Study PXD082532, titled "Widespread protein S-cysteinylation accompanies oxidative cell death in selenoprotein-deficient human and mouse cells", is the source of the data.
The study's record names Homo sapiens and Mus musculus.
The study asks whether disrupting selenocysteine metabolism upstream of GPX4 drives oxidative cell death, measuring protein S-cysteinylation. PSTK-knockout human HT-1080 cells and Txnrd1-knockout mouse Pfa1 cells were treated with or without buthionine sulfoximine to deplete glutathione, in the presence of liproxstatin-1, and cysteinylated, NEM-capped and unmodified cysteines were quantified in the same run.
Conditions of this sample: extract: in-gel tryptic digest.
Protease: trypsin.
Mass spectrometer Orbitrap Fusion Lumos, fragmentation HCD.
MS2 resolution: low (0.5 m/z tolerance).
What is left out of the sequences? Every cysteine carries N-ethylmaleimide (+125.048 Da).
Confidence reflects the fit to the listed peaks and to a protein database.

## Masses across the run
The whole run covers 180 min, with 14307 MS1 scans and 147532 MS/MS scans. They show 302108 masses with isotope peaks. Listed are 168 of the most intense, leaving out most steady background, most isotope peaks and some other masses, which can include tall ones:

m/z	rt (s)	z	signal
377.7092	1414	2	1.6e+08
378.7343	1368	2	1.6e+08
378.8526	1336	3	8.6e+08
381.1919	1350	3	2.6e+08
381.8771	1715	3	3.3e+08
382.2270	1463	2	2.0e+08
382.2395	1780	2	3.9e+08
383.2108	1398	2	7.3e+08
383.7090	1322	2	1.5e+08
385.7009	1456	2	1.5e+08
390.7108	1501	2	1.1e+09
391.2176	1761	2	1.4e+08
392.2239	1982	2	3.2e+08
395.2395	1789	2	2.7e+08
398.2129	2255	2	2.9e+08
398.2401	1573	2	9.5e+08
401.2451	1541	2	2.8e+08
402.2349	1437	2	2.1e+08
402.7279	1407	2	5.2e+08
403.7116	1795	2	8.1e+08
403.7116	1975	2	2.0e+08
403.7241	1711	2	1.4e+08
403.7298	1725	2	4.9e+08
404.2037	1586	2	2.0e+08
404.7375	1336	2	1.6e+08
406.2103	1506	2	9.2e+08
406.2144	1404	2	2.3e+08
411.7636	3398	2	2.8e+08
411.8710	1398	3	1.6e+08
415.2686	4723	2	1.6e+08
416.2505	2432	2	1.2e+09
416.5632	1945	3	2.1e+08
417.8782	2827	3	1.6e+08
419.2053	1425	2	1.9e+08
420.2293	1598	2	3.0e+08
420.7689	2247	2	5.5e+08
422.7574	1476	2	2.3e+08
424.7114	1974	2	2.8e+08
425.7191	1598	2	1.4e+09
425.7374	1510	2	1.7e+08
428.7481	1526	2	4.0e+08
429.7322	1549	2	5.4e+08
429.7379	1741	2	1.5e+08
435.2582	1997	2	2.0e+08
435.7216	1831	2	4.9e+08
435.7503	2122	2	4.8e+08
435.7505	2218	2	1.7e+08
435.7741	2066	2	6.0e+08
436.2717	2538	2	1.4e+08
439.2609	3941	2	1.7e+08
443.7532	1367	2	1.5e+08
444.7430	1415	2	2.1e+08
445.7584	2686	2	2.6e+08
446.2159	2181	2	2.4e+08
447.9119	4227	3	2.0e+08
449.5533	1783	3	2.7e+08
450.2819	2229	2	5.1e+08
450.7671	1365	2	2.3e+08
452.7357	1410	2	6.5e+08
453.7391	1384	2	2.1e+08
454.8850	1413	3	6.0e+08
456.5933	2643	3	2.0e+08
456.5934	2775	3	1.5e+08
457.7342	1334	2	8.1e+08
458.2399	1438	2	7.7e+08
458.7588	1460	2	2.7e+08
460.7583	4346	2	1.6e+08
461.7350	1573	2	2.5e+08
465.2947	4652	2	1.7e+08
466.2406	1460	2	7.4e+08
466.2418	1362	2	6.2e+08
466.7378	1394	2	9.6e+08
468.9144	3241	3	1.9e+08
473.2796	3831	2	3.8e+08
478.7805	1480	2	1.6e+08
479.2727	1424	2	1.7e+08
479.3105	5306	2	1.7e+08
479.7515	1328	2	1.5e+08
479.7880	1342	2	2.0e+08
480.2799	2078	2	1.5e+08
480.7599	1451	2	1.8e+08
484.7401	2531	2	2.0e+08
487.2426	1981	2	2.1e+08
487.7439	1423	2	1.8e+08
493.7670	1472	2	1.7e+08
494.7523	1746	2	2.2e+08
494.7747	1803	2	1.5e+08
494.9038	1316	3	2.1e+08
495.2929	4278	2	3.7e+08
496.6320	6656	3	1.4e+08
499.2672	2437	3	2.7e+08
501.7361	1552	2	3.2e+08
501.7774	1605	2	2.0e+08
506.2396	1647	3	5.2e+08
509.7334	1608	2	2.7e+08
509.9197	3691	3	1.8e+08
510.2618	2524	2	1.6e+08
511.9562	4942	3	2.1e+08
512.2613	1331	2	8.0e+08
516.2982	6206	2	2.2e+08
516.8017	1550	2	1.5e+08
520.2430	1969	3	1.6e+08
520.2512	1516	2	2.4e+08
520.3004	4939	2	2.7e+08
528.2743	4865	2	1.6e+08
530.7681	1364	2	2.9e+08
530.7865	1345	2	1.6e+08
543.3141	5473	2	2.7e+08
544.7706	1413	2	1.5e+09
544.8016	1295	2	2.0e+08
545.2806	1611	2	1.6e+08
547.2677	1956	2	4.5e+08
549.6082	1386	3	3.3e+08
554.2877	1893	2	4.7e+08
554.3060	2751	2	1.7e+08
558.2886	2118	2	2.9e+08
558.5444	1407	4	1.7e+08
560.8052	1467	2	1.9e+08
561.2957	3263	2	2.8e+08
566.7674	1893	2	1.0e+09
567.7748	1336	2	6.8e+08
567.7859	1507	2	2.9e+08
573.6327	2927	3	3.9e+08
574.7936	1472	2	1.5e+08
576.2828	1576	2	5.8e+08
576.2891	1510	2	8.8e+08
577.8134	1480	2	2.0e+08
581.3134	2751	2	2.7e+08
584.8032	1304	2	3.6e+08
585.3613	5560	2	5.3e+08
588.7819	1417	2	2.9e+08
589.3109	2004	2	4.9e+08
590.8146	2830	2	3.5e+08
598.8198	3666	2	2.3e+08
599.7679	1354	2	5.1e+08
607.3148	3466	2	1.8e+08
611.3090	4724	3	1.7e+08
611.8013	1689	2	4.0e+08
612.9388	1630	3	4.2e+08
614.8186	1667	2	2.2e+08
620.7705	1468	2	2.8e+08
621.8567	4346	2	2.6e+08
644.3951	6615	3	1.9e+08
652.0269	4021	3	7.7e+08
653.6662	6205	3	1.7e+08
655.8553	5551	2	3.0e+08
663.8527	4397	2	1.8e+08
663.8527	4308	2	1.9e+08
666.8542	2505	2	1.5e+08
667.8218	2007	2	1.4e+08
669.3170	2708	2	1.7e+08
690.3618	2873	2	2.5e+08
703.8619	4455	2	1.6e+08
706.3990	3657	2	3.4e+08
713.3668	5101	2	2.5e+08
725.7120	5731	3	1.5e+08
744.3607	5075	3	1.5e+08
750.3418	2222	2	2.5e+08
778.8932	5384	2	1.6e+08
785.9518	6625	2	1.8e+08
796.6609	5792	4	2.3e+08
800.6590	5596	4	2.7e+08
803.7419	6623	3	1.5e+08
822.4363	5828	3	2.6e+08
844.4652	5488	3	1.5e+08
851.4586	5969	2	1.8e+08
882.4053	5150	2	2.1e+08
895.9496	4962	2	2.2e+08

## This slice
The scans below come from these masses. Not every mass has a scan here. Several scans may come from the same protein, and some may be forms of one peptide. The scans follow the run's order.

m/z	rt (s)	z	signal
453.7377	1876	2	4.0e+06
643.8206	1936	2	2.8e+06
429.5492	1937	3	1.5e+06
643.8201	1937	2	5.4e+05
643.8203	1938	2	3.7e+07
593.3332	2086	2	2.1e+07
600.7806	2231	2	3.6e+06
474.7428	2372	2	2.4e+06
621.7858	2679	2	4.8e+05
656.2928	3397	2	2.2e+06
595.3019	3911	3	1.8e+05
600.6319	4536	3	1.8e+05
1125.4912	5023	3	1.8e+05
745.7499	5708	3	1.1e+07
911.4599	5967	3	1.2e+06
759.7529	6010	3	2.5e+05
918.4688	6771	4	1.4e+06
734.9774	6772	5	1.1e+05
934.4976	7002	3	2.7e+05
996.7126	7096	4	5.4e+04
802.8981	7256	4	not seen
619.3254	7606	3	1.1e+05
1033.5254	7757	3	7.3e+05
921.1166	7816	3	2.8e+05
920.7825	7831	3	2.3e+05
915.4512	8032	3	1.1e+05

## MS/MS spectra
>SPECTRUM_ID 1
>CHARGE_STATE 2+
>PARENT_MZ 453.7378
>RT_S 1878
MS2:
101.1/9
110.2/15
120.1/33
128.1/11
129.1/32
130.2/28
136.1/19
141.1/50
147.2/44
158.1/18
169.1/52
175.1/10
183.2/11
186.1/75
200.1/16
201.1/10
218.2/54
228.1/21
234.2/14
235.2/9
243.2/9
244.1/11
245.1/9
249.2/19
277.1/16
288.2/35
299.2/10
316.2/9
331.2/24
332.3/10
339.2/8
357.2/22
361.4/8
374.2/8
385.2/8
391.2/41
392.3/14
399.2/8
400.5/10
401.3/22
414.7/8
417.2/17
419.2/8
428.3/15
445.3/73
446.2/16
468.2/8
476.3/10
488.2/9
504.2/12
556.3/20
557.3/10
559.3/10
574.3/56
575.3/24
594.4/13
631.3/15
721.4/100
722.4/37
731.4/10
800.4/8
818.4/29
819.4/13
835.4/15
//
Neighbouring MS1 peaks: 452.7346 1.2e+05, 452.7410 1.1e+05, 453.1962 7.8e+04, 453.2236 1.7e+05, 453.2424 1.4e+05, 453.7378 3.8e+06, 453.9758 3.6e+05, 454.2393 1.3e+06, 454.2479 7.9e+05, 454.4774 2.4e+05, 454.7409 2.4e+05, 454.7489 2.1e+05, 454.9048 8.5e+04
Candidate sequences: {"ANFENLAK": 0.99}
Ion assignments: 147.2 -> y1; 218.2 -> y2; 331.2 -> y3; 445.3 -> y4; 574.3 -> y5; 721.4 -> y6; 361.4 -> y6^2; 835.4 -> y7; 186.1 -> b2; 129.1 -> y1-H2O; 200.1 -> y2-H2O; 428.3 -> y4-NH3; 556.3 -> y5-H2O; 818.4 -> y7-NH3; 169.1 -> b2-NH3; 316.2 -> b3-NH3; 158.1 -> a2; 120.1 -> F immonium; 446.2 -> y4 M+1; 575.3 -> y5 M+1; 722.4 -> y6 M+1; 819.4 -> y7-NH3 M+1

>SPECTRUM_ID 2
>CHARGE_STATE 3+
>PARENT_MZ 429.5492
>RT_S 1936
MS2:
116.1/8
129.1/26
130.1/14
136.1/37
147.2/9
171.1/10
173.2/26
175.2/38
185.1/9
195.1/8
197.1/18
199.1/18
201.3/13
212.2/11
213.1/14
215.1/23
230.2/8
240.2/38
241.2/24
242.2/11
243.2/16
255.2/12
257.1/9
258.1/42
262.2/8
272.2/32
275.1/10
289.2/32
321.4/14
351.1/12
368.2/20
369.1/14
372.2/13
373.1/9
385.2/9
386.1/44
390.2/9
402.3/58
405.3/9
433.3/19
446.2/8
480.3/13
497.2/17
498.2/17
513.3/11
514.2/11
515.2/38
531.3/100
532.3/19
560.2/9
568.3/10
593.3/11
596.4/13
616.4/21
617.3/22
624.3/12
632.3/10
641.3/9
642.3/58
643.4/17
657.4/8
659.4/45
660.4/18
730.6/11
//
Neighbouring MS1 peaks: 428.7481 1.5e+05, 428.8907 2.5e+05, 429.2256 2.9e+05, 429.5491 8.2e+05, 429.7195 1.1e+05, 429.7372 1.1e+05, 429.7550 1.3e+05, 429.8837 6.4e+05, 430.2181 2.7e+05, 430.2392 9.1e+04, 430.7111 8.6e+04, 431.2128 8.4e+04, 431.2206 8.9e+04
Candidate sequences: {"QEQQENPGTKK": 0.90, "QEEQQQQQLK": 0.05}
Different peptides fit this precursor.
Ion assignments (top candidate): 147.2 -> y1; 275.1 -> y2; 433.3 -> y4; 515.2 -> y9^2; 258.1 -> b2; 386.1 -> b3; 514.2 -> b4; 240.2 -> b2-H2O; 368.2 -> b3-H2O; 497.2 -> b4-NH3; 230.2 -> a2

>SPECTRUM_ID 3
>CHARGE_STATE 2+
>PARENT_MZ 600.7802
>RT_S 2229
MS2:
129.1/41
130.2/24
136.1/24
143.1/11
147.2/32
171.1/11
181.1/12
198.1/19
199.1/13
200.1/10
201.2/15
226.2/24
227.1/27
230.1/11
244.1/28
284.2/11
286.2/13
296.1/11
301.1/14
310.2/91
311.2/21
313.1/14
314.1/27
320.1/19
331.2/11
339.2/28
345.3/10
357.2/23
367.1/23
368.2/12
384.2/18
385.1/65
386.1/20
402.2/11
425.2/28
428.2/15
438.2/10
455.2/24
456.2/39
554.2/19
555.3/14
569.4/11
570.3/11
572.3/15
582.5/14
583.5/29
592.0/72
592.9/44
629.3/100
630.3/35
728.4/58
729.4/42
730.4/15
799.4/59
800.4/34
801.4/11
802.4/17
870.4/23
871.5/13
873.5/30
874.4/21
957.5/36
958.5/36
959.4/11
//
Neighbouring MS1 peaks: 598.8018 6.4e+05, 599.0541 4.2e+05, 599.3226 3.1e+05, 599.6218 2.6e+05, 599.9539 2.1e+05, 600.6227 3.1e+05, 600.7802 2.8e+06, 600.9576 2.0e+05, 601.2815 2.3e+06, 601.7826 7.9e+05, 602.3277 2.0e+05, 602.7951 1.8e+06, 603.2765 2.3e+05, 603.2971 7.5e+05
Candidate sequences: {"QDSAAVGFDYK": 0.99}
Ion assignments: 147.2 -> y1; 310.2 -> y2; 425.2 -> y3; 629.3 -> y5; 728.4 -> y6; 799.4 -> y7; 870.4 -> y8; 957.5 -> y9; 244.1 -> b2; 331.2 -> b3; 402.2 -> b4; 129.1 -> y1-H2O; 226.2 -> b2-H2O; 227.1 -> b2-NH3; 313.1 -> b3-H2O; 314.1 -> b3-NH3; 384.2 -> b4-H2O; 385.1 -> b4-NH3; 455.2 -> b5-H2O; 456.2 -> b5-NH3; 873.5 -> b9-H2O; 554.2 -> b6-H2O or y4-H2O; 572.3 -> y4 or b6; 592.0 -> parent-H2O^2; 136.1 -> Y immonium; 386.1 -> b4-NH3 M+1; 630.3 -> y5 M+1; 800.4 -> y7 M+1; 871.5 -> y8 M+1

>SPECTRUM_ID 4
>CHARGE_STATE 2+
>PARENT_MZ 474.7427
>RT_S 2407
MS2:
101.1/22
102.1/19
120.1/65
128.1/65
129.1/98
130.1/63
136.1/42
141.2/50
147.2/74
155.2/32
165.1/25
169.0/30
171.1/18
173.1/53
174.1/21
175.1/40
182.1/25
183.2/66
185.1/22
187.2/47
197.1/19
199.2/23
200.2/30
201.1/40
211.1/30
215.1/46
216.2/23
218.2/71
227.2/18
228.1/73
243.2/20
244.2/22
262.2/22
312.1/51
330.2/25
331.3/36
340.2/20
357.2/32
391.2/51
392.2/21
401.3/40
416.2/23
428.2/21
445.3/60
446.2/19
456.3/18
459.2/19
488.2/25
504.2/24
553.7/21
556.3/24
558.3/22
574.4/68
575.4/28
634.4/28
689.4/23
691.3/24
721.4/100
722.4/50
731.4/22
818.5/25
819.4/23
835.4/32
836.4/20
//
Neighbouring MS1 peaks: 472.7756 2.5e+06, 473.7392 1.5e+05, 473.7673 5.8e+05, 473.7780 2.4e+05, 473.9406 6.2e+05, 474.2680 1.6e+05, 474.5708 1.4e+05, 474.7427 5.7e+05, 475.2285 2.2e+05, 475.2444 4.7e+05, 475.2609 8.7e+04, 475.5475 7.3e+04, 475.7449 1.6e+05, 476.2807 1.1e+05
Against scan 1, this peptide measures about 42.01 Da heavier. Shared peaks include that scan's y1, y2, y3, y4, y5, y6 and y7. Moved by the same mass: that scan's b2 to 228.1.
Candidate sequences: {"[Acetyl]-ANFENLAK": 0.85}
Ion assignments: 147.2 -> y1; 218.2 -> y2; 331.3 -> y3; 445.3 -> y4; 574.4 -> y5; 721.4 -> y6; 835.4 -> y7; 228.1 -> b2; 504.2 -> b4; 731.4 -> b6; 129.1 -> y1-H2O; 818.5 -> y7-NH3; 211.1 -> b2-NH3; 357.2 -> b3-H2O; 200.2 -> y2-H2O or a2; 120.1 -> F immonium; 446.2 -> y4 M+1; 575.4 -> y5 M+1; 722.4 -> y6 M+1; 836.4 -> y7 M+1

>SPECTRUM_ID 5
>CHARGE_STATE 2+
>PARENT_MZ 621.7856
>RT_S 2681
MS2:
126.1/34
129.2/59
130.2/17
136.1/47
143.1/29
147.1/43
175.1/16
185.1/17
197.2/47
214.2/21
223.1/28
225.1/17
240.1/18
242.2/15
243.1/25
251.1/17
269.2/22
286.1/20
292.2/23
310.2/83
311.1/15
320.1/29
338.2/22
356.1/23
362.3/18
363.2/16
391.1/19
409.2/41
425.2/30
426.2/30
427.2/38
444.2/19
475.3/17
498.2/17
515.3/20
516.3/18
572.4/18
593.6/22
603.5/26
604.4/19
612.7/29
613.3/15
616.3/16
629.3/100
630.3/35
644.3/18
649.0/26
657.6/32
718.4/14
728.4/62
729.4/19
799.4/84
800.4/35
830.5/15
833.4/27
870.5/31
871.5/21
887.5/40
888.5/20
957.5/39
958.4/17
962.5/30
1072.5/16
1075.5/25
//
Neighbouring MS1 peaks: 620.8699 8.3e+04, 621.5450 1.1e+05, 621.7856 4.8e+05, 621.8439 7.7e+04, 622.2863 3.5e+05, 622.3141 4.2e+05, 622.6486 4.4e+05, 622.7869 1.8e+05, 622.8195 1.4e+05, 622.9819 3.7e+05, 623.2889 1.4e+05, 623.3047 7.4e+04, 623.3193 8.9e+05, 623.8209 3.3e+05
Relative to scan 3, this peptide measures about 42.01 Da heavier. The peaks in common include scan 3's y1, y2, y3, y5, y6, y7, y8 and y9. Shifted by that mass: that scan's b2 to 286.1, b4 to 444.2.
Candidate sequences: {"[Acetyl]-QDSAAVGFDYK": 0.85}
Ion assignments: 147.1 -> y1; 310.2 -> y2; 425.2 -> y3; 572.4 -> y4; 629.3 -> y5; 728.4 -> y6; 799.4 -> y7; 870.5 -> y8; 957.5 -> y9; 1072.5 -> y10; 286.1 -> b2; 444.2 -> b4; 515.3 -> b5; 129.2 -> y1-H2O; 292.2 -> y2-H2O; 269.2 -> b2-NH3; 356.1 -> b3-NH3; 427.2 -> b4-NH3; 498.2 -> b5-NH3; 143.1 -> a1; 612.7 -> parent-H2O^2; 136.1 -> Y immonium; 630.3 -> y5 M+1; 729.4 -> y6 M+1; 800.4 -> y7 M+1; 871.5 -> y8 M+1; 958.4 -> y9 M+1

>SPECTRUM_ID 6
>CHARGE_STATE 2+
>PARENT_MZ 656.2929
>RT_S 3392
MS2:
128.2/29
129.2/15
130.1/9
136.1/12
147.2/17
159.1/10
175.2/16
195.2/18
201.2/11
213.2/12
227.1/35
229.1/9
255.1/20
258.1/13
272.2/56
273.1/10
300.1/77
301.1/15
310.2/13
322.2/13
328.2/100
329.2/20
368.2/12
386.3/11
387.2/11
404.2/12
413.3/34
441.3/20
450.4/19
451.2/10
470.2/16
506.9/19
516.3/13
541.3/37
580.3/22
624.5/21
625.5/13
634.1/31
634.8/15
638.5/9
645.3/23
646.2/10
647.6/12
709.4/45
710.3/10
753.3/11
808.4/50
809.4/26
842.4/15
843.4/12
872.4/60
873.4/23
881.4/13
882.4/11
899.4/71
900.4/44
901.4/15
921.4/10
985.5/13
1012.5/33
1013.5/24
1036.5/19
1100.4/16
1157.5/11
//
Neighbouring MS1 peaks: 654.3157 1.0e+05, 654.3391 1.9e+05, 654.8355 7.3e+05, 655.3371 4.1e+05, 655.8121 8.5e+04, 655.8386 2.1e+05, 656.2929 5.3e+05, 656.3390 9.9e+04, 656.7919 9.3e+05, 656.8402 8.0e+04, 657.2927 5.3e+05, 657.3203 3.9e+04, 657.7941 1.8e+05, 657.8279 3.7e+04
Candidate sequences: {"CALGWDHQEK": 0.99}
Ion assignments: 147.2 -> y1; 404.2 -> y3; 541.3 -> y4; 842.4 -> y6; 899.4 -> y7; 450.4 -> y7^2; 1012.5 -> y8; 506.9 -> y8^2; 300.1 -> b2; 413.3 -> b3; 470.2 -> b4; 1036.5 -> b8; 258.1 -> y2-H2O; 386.3 -> y3-H2O; 387.2 -> y3-NH3; 881.4 -> y7-H2O; 753.3 -> b6-H2O; 201.2 -> a1; 272.2 -> a2; 647.6 -> parent-H2O^2; 159.1 -> W immonium; 900.4 -> y7 M+1; 1013.5 -> y8 M+1

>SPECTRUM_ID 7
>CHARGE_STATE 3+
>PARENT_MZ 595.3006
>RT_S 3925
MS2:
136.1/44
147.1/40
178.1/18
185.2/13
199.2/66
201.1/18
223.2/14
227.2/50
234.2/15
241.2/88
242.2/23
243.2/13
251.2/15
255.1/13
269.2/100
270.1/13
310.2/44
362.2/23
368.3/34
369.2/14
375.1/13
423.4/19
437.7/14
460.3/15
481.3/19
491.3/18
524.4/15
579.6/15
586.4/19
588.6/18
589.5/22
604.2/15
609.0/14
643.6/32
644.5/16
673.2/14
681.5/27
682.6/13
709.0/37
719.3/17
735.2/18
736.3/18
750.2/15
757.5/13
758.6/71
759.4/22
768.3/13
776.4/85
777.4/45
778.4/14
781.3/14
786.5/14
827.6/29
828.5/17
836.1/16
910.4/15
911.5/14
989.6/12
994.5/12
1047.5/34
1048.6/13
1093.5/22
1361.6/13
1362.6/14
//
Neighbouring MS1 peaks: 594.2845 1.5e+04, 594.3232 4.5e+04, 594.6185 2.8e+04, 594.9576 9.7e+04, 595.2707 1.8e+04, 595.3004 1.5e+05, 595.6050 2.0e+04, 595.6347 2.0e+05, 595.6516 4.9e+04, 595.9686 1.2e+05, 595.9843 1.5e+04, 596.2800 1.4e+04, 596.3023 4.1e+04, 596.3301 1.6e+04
Candidate sequences: {"[Delta:H(2)C(2)]-IEVLQQHENEDIYK": 0.80}
Ion assignments: 147.1 -> y1; 310.2 -> y2; 423.4 -> y3; 781.3 -> y6; 910.4 -> y7; 1047.5 -> y8; 524.4 -> y8^2; 709.0 -> y11^2; 758.6 -> y12^2; 269.2 -> b2; 368.3 -> b3; 481.3 -> b4; 437.7 -> b7^2; 1361.6 -> b11; 681.5 -> b11^2; 643.6 -> y10-H2O^2; 251.2 -> b2-H2O; 241.2 -> a2; 589.5 -> parent-H2O^3; 136.1 -> Y immonium; 1048.6 -> y8 M+1

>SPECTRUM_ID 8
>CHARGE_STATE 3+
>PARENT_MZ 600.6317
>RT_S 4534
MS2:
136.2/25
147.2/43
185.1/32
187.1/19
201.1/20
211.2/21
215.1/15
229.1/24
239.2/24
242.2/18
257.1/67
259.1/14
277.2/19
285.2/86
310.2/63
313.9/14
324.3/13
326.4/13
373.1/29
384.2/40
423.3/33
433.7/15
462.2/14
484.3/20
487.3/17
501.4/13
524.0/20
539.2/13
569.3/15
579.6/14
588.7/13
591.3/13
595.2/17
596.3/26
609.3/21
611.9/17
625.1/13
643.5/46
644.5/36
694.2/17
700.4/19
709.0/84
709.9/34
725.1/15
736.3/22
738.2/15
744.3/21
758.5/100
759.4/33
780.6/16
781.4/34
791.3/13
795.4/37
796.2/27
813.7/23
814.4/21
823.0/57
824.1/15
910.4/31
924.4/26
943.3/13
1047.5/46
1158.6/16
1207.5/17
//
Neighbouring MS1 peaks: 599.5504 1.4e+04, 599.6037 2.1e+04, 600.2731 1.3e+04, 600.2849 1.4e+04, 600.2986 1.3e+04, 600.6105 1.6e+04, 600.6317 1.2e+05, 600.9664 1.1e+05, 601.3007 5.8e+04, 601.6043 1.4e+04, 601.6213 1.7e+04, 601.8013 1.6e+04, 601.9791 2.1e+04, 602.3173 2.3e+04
Candidate sequences: {"[Acetyl]-IEVLQQHENEDIYK": 0.85}
Ion assignments: 147.2 -> y1; 310.2 -> y2; 423.3 -> y3; 781.4 -> y6; 910.4 -> y7; 1047.5 -> y8; 588.7 -> y9^2; 709.0 -> y11^2; 758.5 -> y12^2; 823.0 -> y13^2; 285.2 -> b2; 384.2 -> b3; 1158.6 -> y9-NH3; 501.4 -> b8-H2O^2; 257.1 -> a2; 136.2 -> Y immonium

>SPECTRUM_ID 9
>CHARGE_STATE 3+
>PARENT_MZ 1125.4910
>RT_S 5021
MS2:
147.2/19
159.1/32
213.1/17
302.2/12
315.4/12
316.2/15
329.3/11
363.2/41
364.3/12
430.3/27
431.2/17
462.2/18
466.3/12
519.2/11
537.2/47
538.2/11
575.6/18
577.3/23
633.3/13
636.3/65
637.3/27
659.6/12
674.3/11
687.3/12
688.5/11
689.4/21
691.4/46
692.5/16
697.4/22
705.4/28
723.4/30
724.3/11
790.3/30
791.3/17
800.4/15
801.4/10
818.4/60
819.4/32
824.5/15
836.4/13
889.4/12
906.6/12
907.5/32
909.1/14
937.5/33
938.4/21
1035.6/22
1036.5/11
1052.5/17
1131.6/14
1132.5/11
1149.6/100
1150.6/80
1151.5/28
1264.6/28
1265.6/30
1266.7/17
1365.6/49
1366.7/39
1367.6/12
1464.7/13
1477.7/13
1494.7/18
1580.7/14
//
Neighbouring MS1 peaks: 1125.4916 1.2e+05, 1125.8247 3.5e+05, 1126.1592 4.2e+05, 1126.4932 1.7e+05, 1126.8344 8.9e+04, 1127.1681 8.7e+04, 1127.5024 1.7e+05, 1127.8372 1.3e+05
Candidate sequences: {"[Acetyl]-ASAGHAVSIAQDDAGADDWETDPDFVNDVSEK": 0.65}
Ion assignments: 147.2 -> y1; 363.2 -> y3; 462.2 -> y4; 577.3 -> y5; 691.4 -> y6; 937.5 -> y8; 1052.5 -> y9; 1149.6 -> y10; 1264.6 -> y11; 1365.6 -> y12; 1494.7 -> y13; 329.3 -> b4; 466.3 -> b5; 537.2 -> b6; 636.3 -> b7; 723.4 -> b8; 836.4 -> b9; 907.5 -> b10; 1035.6 -> b11; 1265.6 -> b13; 697.4 -> b15^2; 1464.7 -> b16; 674.3 -> y6-NH3; 1131.6 -> y10-H2O; 1477.7 -> y13-NH3; 519.2 -> b6-H2O; 705.4 -> b8-H2O; 818.4 -> b9-H2O; 575.6 -> y10^2 or b12^2; 633.3 -> b13^2 or y11^2; 790.3 -> y7 or b17^2; 889.4 -> b10-H2O or y15-H2O^2; 159.1 -> W immonium; 364.3 -> y3 M+1; 538.2 -> b6 M+1; 637.3 -> b7 M+1; 692.5 -> y6 M+1; 724.3 -> b8 M+1; 819.4 -> b9-H2O M+1; 938.4 -> y8 M+1; 1036.5 -> b11 M+1; 1266.7 -> b13 M+1; 1366.7 -> y12 M+1

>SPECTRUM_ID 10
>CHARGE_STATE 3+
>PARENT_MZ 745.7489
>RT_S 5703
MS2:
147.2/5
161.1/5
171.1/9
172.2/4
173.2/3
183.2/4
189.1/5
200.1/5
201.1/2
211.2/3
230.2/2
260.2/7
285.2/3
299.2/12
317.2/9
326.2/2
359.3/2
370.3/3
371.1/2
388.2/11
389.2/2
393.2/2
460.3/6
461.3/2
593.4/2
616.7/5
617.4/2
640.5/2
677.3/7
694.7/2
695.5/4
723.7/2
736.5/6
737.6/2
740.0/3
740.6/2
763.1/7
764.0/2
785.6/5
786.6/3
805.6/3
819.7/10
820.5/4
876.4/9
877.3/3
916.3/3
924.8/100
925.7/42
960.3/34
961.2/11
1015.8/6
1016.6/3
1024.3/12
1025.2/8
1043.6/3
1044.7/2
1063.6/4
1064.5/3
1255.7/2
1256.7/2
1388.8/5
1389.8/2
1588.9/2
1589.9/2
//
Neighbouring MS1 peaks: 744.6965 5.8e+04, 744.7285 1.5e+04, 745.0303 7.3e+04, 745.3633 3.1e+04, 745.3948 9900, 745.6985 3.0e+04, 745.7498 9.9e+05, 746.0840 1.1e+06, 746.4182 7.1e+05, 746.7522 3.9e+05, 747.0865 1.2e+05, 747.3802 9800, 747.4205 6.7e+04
Candidate sequences: {"STQAPLIIRPDSGNPLDTVLK": 0.99}
Ion assignments: 147.2 -> y1; 260.2 -> y2; 359.3 -> y3; 460.3 -> y4; 785.6 -> y7; 1043.6 -> y10; 1255.7 -> y12; 763.1 -> y14^2; 819.7 -> y15^2; 876.4 -> y16^2; 924.8 -> y17^2; 960.3 -> y18^2; 1024.3 -> y19^2; 189.1 -> b2; 317.2 -> b3; 388.2 -> b4; 171.1 -> b2-H2O; 299.2 -> b3-H2O; 370.3 -> b4-H2O; 161.1 -> a2; 389.2 -> b4 M+1; 461.3 -> y4 M+1; 1044.7 -> y10 M+1

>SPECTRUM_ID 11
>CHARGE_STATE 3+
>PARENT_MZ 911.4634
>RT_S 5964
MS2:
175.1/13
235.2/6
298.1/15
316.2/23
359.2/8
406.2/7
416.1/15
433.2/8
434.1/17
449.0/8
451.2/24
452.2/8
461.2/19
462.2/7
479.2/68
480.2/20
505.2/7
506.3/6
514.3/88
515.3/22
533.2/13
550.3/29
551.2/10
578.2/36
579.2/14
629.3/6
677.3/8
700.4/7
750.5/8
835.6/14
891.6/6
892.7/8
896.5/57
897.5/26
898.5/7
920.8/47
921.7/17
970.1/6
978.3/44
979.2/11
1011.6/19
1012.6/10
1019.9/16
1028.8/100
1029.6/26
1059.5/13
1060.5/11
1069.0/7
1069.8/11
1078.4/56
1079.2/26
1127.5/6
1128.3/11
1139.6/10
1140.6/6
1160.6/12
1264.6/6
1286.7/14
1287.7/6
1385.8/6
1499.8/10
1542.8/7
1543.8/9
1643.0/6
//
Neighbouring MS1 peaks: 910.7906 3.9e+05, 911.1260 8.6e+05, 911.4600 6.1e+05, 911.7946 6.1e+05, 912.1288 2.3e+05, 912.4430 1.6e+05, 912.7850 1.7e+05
Candidate sequences: {"CSYVVTN[Deamidated]GLGINVFKDPVADPNKR": 0.95}
Ion assignments: 175.1 -> y1; 514.3 -> y4; 629.3 -> y5; 700.4 -> y6; 896.5 -> y8; 449.0 -> y8^2; 1011.6 -> y9; 1139.6 -> y10; 1286.7 -> y11; 1385.8 -> y12; 1499.8 -> y13; 750.5 -> y13^2; 835.6 -> y15^2; 920.8 -> y17^2; 978.3 -> y18^2; 1028.8 -> y19^2; 1078.4 -> y20^2; 1127.5 -> y21^2; 316.2 -> b2; 479.2 -> b3; 578.2 -> b4; 677.3 -> b5; 1069.0 -> y20-H2O^2; 298.1 -> b2-H2O; 461.2 -> b3-H2O; 451.2 -> a3; 550.3 -> a4; 462.2 -> b3-H2O M+1; 480.2 -> b3 M+1; 515.3 -> y4 M+1; 579.2 -> b4 M+1; 897.5 -> y8 M+1; 1012.6 -> y9 M+1; 1140.6 -> y10 M+1; 1287.7 -> y11 M+1

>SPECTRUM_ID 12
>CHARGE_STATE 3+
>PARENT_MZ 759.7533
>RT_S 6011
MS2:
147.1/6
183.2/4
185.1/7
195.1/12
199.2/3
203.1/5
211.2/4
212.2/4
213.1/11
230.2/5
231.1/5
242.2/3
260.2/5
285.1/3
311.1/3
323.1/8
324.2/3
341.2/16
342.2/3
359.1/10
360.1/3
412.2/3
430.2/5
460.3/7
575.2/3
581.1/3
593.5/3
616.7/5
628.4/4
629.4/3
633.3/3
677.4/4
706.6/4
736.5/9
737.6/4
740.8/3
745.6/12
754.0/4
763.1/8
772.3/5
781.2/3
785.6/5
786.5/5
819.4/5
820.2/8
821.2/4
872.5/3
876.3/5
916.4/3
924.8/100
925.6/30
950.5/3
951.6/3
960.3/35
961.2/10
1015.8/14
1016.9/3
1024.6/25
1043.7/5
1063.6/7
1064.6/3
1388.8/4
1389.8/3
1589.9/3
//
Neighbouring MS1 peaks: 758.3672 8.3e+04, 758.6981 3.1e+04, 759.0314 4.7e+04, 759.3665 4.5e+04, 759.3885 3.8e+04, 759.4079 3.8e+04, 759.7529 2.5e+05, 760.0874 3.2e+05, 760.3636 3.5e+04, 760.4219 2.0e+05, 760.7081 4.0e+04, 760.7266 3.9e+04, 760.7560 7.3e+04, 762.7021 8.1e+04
Against scan 10, the neutral mass is about 42.01 Da heavier. Shared peaks include scan 10's y1, y2, y4, y14^2, y15^2, y16^2 and y17^2. Shifted by that mass: scan 10's b3 to 359.1, b4 to 430.2.
Candidate sequences: {"[Acetyl]-STQAPLIIRPDSGNPLDTVLK": 0.85}
Ion assignments: 147.1 -> y1; 260.2 -> y2; 460.3 -> y4; 575.2 -> y5; 628.4 -> y12^2; 706.6 -> y13^2; 763.1 -> y14^2; 819.4 -> y15^2; 876.3 -> y16^2; 924.8 -> y17^2; 359.1 -> b3; 430.2 -> b4; 1589.9 -> b15; 242.2 -> y2-H2O; 1015.8 -> y19-NH3^2; 213.1 -> b2-H2O; 341.2 -> b3-H2O; 412.2 -> b4-H2O; 736.5 -> b7-NH3; 203.1 -> a2; 960.3 -> y18^2 or b18^2; 360.1 -> b3 M+1; 737.6 -> b7-NH3 M+1

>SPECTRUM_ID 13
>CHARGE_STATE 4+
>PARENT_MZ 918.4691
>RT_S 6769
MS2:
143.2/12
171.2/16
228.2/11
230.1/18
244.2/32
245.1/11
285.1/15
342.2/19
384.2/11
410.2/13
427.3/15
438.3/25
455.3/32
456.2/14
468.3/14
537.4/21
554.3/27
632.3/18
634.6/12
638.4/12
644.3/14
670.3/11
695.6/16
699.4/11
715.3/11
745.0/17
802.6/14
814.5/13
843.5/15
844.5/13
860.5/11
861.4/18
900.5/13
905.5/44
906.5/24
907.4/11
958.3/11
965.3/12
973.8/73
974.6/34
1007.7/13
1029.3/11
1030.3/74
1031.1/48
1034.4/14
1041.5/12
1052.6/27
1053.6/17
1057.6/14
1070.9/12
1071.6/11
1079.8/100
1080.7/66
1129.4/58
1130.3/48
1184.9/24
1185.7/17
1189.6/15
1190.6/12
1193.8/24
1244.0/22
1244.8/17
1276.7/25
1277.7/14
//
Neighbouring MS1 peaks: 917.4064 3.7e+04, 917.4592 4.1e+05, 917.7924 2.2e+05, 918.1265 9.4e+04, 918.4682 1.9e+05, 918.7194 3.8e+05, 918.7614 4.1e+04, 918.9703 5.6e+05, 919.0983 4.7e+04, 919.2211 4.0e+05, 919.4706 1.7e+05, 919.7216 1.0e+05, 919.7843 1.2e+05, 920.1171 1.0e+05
Candidate sequences: {"AVGNIVTGTDEQTQVVLNCDVLSHFPNLLSHPK": 0.99}
Ion assignments: 244.2 -> y2; 468.3 -> y4; 905.5 -> y8; 1052.6 -> y9; 1189.6 -> y10; 1276.7 -> y11; 695.6 -> y12^2; 745.0 -> y13^2; 802.6 -> y14^2; 973.8 -> y16^2; 1030.3 -> y17^2; 1079.8 -> y18^2; 1129.4 -> y19^2; 1244.0 -> y21^2; 171.2 -> b2; 228.2 -> b3; 342.2 -> b4; 455.3 -> b5; 554.3 -> b6; 1057.6 -> b11; 438.3 -> b5-NH3; 638.4 -> b7-NH3; 143.2 -> a2; 427.3 -> a5; 900.5 -> a10; 906.5 -> y8 M+1; 1053.6 -> y9 M+1; 1190.6 -> y10 M+1; 1277.7 -> y11 M+1

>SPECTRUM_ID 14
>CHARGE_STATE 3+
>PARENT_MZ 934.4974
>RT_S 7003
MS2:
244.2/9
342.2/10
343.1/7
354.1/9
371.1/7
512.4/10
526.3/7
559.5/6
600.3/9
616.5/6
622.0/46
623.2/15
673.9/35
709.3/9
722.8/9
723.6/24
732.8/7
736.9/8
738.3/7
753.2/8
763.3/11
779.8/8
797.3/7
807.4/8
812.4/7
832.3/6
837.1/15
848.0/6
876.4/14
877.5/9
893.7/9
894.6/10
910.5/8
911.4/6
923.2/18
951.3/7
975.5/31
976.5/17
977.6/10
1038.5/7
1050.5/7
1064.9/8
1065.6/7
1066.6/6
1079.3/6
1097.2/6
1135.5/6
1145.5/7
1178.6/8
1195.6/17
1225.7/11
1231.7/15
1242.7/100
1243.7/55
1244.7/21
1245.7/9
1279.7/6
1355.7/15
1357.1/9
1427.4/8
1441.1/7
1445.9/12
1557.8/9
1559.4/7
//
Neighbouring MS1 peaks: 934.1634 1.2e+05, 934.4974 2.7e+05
Candidate sequences: {"KDQVEYLVQQNVIPPFCNLLSVK as its M+2 isotope": 0.98}
Ion assignments: 559.5 -> y5; 1145.5 -> y9; 1242.7 -> y10; 622.0 -> y10^2; 1355.7 -> y11; 244.2 -> b2; 600.3 -> b5; 763.3 -> b6; 975.5 -> b8; 1231.7 -> b10; 616.5 -> b10^2; 722.8 -> b12^2; 1557.8 -> b13; 354.1 -> b3-H2O; 876.4 -> b7 or b15^2; 976.5 -> b8 M+1; 1243.7 -> y10 M+1

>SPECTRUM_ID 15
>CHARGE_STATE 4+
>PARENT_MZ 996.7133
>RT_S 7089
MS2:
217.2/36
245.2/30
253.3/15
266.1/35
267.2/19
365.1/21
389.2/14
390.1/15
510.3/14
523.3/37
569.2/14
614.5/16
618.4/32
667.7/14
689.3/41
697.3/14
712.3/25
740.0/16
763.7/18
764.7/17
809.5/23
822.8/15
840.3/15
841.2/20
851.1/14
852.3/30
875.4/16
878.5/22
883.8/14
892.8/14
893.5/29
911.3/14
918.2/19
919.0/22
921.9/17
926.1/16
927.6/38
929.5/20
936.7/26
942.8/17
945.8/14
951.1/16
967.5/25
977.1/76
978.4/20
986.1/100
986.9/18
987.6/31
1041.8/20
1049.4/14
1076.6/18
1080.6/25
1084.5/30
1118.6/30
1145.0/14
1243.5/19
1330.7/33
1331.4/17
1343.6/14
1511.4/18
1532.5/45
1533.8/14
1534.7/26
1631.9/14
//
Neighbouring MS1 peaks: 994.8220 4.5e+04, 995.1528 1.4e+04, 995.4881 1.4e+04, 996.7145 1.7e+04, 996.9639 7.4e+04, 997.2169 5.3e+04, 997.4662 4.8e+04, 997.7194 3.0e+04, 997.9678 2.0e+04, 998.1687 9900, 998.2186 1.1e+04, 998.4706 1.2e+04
Candidate sequences: {"DHEKDAFEHIVTQFSSVPVSVVSDSYDIYNACEK": 0.90}
Ion assignments: 689.3 -> y5; 852.3 -> y6; 1080.6 -> y8; 1243.5 -> y9; 1330.7 -> y10; 1532.5 -> y12; 1631.9 -> y13; 510.3 -> b4; 936.7 -> b16^2; 986.1 -> b17^2; 1084.5 -> b19^2; 977.1 -> b17-H2O^2; 1118.6 -> b20-H2O^2

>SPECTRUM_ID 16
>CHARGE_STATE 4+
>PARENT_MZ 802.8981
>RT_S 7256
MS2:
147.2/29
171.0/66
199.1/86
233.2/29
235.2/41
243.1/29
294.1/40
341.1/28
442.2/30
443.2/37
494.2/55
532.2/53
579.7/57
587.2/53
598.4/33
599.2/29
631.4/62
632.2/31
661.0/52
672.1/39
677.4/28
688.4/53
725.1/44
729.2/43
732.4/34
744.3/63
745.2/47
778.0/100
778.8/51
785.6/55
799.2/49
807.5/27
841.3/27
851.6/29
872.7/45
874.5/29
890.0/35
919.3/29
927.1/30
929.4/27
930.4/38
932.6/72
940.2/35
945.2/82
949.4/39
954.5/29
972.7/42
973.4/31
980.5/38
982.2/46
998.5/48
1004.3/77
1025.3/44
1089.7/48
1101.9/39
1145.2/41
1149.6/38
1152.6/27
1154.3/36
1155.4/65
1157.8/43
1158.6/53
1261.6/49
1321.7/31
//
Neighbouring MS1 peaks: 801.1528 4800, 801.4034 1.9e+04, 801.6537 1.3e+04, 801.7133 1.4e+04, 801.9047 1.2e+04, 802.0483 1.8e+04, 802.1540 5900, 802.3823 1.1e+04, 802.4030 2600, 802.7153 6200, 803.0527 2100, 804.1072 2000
Candidate sequences: {"TPAGN[Deamidated]FVTLEEGKGDLEEYGQDLLHTVFK": 0.90}
Ion assignments: 147.2 -> y1; 294.1 -> y2; 494.2 -> y4; 631.4 -> y5; 744.3 -> y6; 972.7 -> y8; 1157.8 -> y10; 932.6 -> y16^2; 1025.3 -> y18^2; 1089.7 -> y19^2; 1154.3 -> y20^2; 1261.6 -> y22^2; 841.3 -> y22^3; 1004.3 -> y27^3; 199.1 -> b2; 442.2 -> b5; 688.4 -> b7; 945.2 -> b18^2; 954.5 -> y8-H2O; 171.0 -> a2; 874.5 -> a9 or y23^3; 632.2 -> y5 M+1

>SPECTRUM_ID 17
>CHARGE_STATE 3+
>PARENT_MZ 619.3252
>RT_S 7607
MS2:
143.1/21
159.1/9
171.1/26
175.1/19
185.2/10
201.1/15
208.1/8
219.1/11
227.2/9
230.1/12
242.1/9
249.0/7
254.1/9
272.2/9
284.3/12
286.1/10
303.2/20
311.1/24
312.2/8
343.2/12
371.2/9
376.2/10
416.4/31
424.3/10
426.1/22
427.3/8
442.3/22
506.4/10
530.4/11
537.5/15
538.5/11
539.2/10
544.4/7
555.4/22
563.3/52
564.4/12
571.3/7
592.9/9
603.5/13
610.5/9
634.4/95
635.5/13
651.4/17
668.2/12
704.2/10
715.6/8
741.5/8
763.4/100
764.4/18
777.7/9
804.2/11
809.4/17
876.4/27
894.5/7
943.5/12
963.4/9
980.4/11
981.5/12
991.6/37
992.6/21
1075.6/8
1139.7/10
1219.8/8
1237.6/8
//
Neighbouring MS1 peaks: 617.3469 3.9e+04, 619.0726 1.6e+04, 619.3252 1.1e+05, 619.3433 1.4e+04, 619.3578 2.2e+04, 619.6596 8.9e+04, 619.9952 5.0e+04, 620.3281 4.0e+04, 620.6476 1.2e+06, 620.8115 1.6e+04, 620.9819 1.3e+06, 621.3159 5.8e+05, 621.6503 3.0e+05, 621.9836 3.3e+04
Candidate sequences: {"VAISAIYM[Oxidation]DLEAFLQR": 0.99}
Ion assignments: 175.1 -> y1; 303.2 -> y2; 416.4 -> y3; 563.3 -> y4; 634.4 -> y5; 763.4 -> y6; 876.4 -> y7; 991.6 -> y8; 651.4 -> y10^2; 171.1 -> b2; 284.3 -> b3; 371.2 -> b4; 442.3 -> b5; 555.4 -> b6; 980.4 -> b9; 777.7 -> b14^2; 1075.6 -> b10-H2O; 143.1 -> a2; 424.3 -> b5-H2O or b8-H2O^2; 564.4 -> y4 M+1; 635.5 -> y5 M+1; 764.4 -> y6 M+1; 992.6 -> y8 M+1

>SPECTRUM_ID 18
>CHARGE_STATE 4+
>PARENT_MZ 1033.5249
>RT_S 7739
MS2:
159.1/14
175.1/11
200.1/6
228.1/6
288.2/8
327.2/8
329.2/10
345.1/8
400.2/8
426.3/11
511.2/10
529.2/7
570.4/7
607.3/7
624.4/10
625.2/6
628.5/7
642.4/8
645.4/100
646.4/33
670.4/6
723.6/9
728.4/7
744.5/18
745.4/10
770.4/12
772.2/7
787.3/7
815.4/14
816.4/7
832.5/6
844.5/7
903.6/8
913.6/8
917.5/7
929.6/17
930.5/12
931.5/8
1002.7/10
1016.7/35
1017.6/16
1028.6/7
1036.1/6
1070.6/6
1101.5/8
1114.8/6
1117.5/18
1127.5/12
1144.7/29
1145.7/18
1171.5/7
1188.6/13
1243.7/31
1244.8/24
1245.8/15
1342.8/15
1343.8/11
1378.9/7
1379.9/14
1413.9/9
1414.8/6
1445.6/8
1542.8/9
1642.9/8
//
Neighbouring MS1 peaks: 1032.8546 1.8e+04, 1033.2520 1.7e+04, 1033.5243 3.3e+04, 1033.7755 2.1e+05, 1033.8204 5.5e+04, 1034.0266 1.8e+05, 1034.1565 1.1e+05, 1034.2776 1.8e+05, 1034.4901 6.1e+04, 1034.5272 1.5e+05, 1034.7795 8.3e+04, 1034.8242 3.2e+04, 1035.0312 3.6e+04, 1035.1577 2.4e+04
Candidate sequences: {"DDNPSLQFEAAWALTNIASGTSAQTQAVVQSNAVPLFLR": 0.99}
Ion assignments: 175.1 -> y1; 288.2 -> y2; 645.4 -> y5; 744.5 -> y6; 815.4 -> y7; 929.6 -> y8; 1016.7 -> y9; 1144.7 -> y10; 1243.7 -> y11; 1342.8 -> y12; 1413.9 -> y13; 1642.9 -> y15; 345.1 -> b3; 529.2 -> b5; 642.4 -> b6; 770.4 -> b7; 917.5 -> b8; 1117.5 -> b10; 1188.6 -> b11; 1445.6 -> b13; 723.6 -> b13^2; 628.5 -> y5-NH3; 1127.5 -> y10-NH3; 327.2 -> b3-H2O; 511.2 -> b5-H2O; 1171.5 -> b11-NH3; 159.1 -> W immonium; 646.4 -> y5 M+1; 745.4 -> y6 M+1; 816.4 -> y7 M+1; 930.5 -> y8 M+1; 1017.6 -> y9 M+1; 1244.8 -> y11 M+1; 1414.8 -> y13 M+1

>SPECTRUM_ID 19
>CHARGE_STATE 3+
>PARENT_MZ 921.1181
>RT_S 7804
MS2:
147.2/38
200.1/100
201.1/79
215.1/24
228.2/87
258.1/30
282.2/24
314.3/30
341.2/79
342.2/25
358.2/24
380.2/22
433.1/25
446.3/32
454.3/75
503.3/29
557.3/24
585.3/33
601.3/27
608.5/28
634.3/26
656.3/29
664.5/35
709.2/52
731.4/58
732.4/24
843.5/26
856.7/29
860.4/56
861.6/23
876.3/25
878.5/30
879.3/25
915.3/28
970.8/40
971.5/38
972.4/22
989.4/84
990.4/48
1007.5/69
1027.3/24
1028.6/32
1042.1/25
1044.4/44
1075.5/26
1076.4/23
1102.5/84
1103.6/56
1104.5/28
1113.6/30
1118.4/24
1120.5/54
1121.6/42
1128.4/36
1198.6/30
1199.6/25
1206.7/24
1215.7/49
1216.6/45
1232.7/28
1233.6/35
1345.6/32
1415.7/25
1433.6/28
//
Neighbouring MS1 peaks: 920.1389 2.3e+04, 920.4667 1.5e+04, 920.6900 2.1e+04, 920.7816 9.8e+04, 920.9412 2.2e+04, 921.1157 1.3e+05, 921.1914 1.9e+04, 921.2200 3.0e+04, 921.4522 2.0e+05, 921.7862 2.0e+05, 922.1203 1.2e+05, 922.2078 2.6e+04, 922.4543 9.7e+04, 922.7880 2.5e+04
Candidate sequences: {"NILIM[Oxidation]AGDEASTIAEIIEECGGLEK as its M+1 isotope": 0.99}
Ion assignments: 147.2 -> y1; 446.3 -> y4; 503.3 -> y5; 731.4 -> y6; 860.4 -> y7; 989.4 -> y8; 1102.5 -> y9; 1215.7 -> y10; 1415.7 -> y12; 228.2 -> b2; 341.2 -> b3; 454.3 -> b4; 601.3 -> b5; 1232.7 -> b12; 1345.6 -> b13; 709.2 -> b14^2; 258.1 -> y2-H2O; 843.5 -> y7-NH3; 1113.6 -> b11-H2O; 664.5 -> b13-H2O^2; 1120.5 -> b20-H2O^2; 200.1 -> a2; 732.4 -> y6 M+1; 990.4 -> y8 M+1; 1103.6 -> y9 M+1; 1216.6 -> y10 M+1

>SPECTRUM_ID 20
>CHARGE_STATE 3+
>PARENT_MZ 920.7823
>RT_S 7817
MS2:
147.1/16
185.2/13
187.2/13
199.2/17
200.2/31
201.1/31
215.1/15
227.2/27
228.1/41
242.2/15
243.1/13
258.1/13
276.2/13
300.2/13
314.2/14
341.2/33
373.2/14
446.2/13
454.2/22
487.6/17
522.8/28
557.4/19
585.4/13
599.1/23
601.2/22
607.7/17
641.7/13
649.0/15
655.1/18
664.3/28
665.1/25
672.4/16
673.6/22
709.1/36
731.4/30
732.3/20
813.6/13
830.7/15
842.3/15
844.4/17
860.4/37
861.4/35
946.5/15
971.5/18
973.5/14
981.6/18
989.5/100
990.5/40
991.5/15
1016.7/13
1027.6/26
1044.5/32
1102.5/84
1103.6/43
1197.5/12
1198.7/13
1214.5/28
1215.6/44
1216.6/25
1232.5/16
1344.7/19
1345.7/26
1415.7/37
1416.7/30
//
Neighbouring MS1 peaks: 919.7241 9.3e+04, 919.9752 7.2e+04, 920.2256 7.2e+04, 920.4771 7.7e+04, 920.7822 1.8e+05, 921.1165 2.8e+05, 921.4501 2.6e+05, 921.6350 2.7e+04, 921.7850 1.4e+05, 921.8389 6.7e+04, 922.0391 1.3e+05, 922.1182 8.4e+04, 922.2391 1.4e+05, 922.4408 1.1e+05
Candidate sequences: {"NILIM[Oxidation]AGDEASTIAEIIEECGGLEK": 0.99}
Ion assignments: 147.1 -> y1; 276.2 -> y2; 446.2 -> y4; 731.4 -> y6; 860.4 -> y7; 989.5 -> y8; 1102.5 -> y9; 1215.6 -> y10; 1344.7 -> y11; 1415.7 -> y12; 1016.7 -> y18^2; 228.1 -> b2; 341.2 -> b3; 601.2 -> b5; 672.4 -> b6; 844.4 -> b8; 973.5 -> b9; 1044.5 -> b10; 1232.5 -> b12; 1345.7 -> b13; 673.6 -> b13^2; 709.1 -> b14^2; 258.1 -> y2-H2O; 842.3 -> y7-H2O; 1197.5 -> y10-H2O; 1198.7 -> y10-NH3; 1027.6 -> b10-NH3; 607.7 -> b12-H2O^2; 200.2 -> a2; 990.5 -> y8 M+1; 1103.6 -> y9 M+1; 1216.6 -> y10 M+1

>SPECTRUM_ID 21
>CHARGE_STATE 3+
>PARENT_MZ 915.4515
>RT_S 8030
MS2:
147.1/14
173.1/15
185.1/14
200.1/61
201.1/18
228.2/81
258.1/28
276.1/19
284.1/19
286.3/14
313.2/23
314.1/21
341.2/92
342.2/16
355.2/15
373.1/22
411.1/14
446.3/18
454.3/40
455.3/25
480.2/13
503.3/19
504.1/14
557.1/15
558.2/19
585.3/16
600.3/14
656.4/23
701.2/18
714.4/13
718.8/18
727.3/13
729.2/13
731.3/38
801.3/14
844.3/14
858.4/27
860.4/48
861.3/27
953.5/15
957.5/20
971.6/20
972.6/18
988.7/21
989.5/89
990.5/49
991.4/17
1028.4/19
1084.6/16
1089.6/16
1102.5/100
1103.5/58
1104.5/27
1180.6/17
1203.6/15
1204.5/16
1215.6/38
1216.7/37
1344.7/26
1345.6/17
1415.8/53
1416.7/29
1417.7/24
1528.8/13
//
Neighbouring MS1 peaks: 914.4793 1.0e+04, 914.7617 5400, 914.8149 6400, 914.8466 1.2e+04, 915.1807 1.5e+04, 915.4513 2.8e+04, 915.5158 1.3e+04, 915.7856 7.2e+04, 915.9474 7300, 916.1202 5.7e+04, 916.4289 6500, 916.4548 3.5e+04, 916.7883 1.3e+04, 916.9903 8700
Against scan 20, this peptide measures about 15.99 Da lighter. Shared peaks include scan 20's y4, y6, y7, y8, y9, y10, y11 and y12. Moved by the same mass, divided by the ion's charge: that scan's b5 to 585.3, b6 to 656.4, b9 to 957.5, b14^2 to 701.2.
Candidate sequences: {"NILIMAGDEASTIAEIIEECGGLEK": 0.99}
Ion assignments: 147.1 -> y1; 276.1 -> y2; 446.3 -> y4; 503.3 -> y5; 731.3 -> y6; 860.4 -> y7; 989.5 -> y8; 1102.5 -> y9; 1215.6 -> y10; 1344.7 -> y11; 1415.8 -> y12; 1528.8 -> y13; 228.2 -> b2; 341.2 -> b3; 454.3 -> b4; 585.3 -> b5; 656.4 -> b6; 957.5 -> b9; 701.2 -> b14^2; 258.1 -> y2-H2O; 714.4 -> y6-NH3; 1084.6 -> y9-H2O; 200.1 -> a2; 313.2 -> a3; 861.3 -> y7 M+1; 990.5 -> y8 M+1; 1103.5 -> y9 M+1; 1216.7 -> y10 M+1; 1345.6 -> y11 M+1; 1416.7 -> y12 M+1

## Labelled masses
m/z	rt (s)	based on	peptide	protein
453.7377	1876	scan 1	ANFENLAK	CTTN
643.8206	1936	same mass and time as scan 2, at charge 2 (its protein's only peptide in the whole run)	QEQQENPGTKK	Ttll13 (rests on one peptide)
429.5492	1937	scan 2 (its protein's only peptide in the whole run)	QEQQENPGTKK	Ttll13 (rests on one peptide)
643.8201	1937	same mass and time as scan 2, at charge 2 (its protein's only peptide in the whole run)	QEQQENPGTKK	Ttll13 (rests on one peptide)
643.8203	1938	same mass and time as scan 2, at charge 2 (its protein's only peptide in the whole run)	QEQQENPGTKK	Ttll13 (rests on one peptide)
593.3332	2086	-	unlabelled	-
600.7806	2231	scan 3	QDSAAVGFDYK	CTTN
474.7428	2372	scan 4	[Acetyl]-ANFENLAK	CTTN
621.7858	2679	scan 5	[Acetyl]-QDSAAVGFDYK	CTTN
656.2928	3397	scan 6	CALGWDHQEK	CTTN
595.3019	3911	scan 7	[Delta:H(2)C(2)]-IEVLQQHENEDIYK (uncertain)	KPNA3, if the peptide is right
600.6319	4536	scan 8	[Acetyl]-IEVLQQHENEDIYK	KPNA3
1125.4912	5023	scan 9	[Acetyl]-ASAGHAVSIAQDDAGADDWETDPDFVNDVSEK (uncertain)	CTTN, if the peptide is right
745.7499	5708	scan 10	STQAPLIIRPDSGNPLDTVLK	NAMPT
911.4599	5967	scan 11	CSYVVTN[Deamidated]GLGINVFKDPVADPNKR	NAMPT
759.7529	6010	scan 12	[Acetyl]-STQAPLIIRPDSGNPLDTVLK	NAMPT
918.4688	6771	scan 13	AVGNIVTGTDEQTQVVLNCDVLSHFPNLLSHPK	KPNA3
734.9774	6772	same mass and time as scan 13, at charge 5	AVGNIVTGTDEQTQVVLNCDVLSHFPNLLSHPK	KPNA3
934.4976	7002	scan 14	KDQVEYLVQQNVIPPFCNLLSVK as its M+2 isotope	KPNA3
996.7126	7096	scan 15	DHEKDAFEHIVTQFSSVPVSVVSDSYDIYNACEK	NAMPT
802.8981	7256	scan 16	TPAGN[Deamidated]FVTLEEGKGDLEEYGQDLLHTVFK	NAMPT
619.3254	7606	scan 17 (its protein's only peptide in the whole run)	VAISAIYM[Oxidation]DLEAFLQR	PRUNE1 (rests on one peptide)
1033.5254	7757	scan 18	DDNPSLQFEAAWALTNIASGTSAQTQAVVQSNAVPLFLR	KPNA3
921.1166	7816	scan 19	NILIM[Oxidation]AGDEASTIAEIIEECGGLEK as its M+1 isotope	KPNA3
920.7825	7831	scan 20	NILIM[Oxidation]AGDEASTIAEIIEECGGLEK	KPNA3
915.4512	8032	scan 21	NILIMAGDEASTIAEIIEECGGLEK	KPNA3

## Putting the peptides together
- Scans 1, 3, 4, 5 and 6: 3 peptides of Src substrate cortactin (CTTN, Q14247, Homo sapiens). These scans cover residues 246-255, 280-290 and 352-359 of its 550 residues. Scan 9 may belong here too.
- Scans 8, 13, 14, 18, 19, 20 and 21: 5 peptides of Importin subunit alpha-4 (KPNA3, O00505, Homo sapiens). These scans cover residues 126-164, 307-339, 401-423 and 437-475 of its 521 residues. Scan 7 may belong here too.
- Scans 10, 11, 12, 15 and 16: 4 peptides of Nicotinamide phosphoribosyltransferase (NAMPT, P43490, Homo sapiens). These scans cover residues 256-289, 303-323, 401-424 and 435-463 of its 491 residues.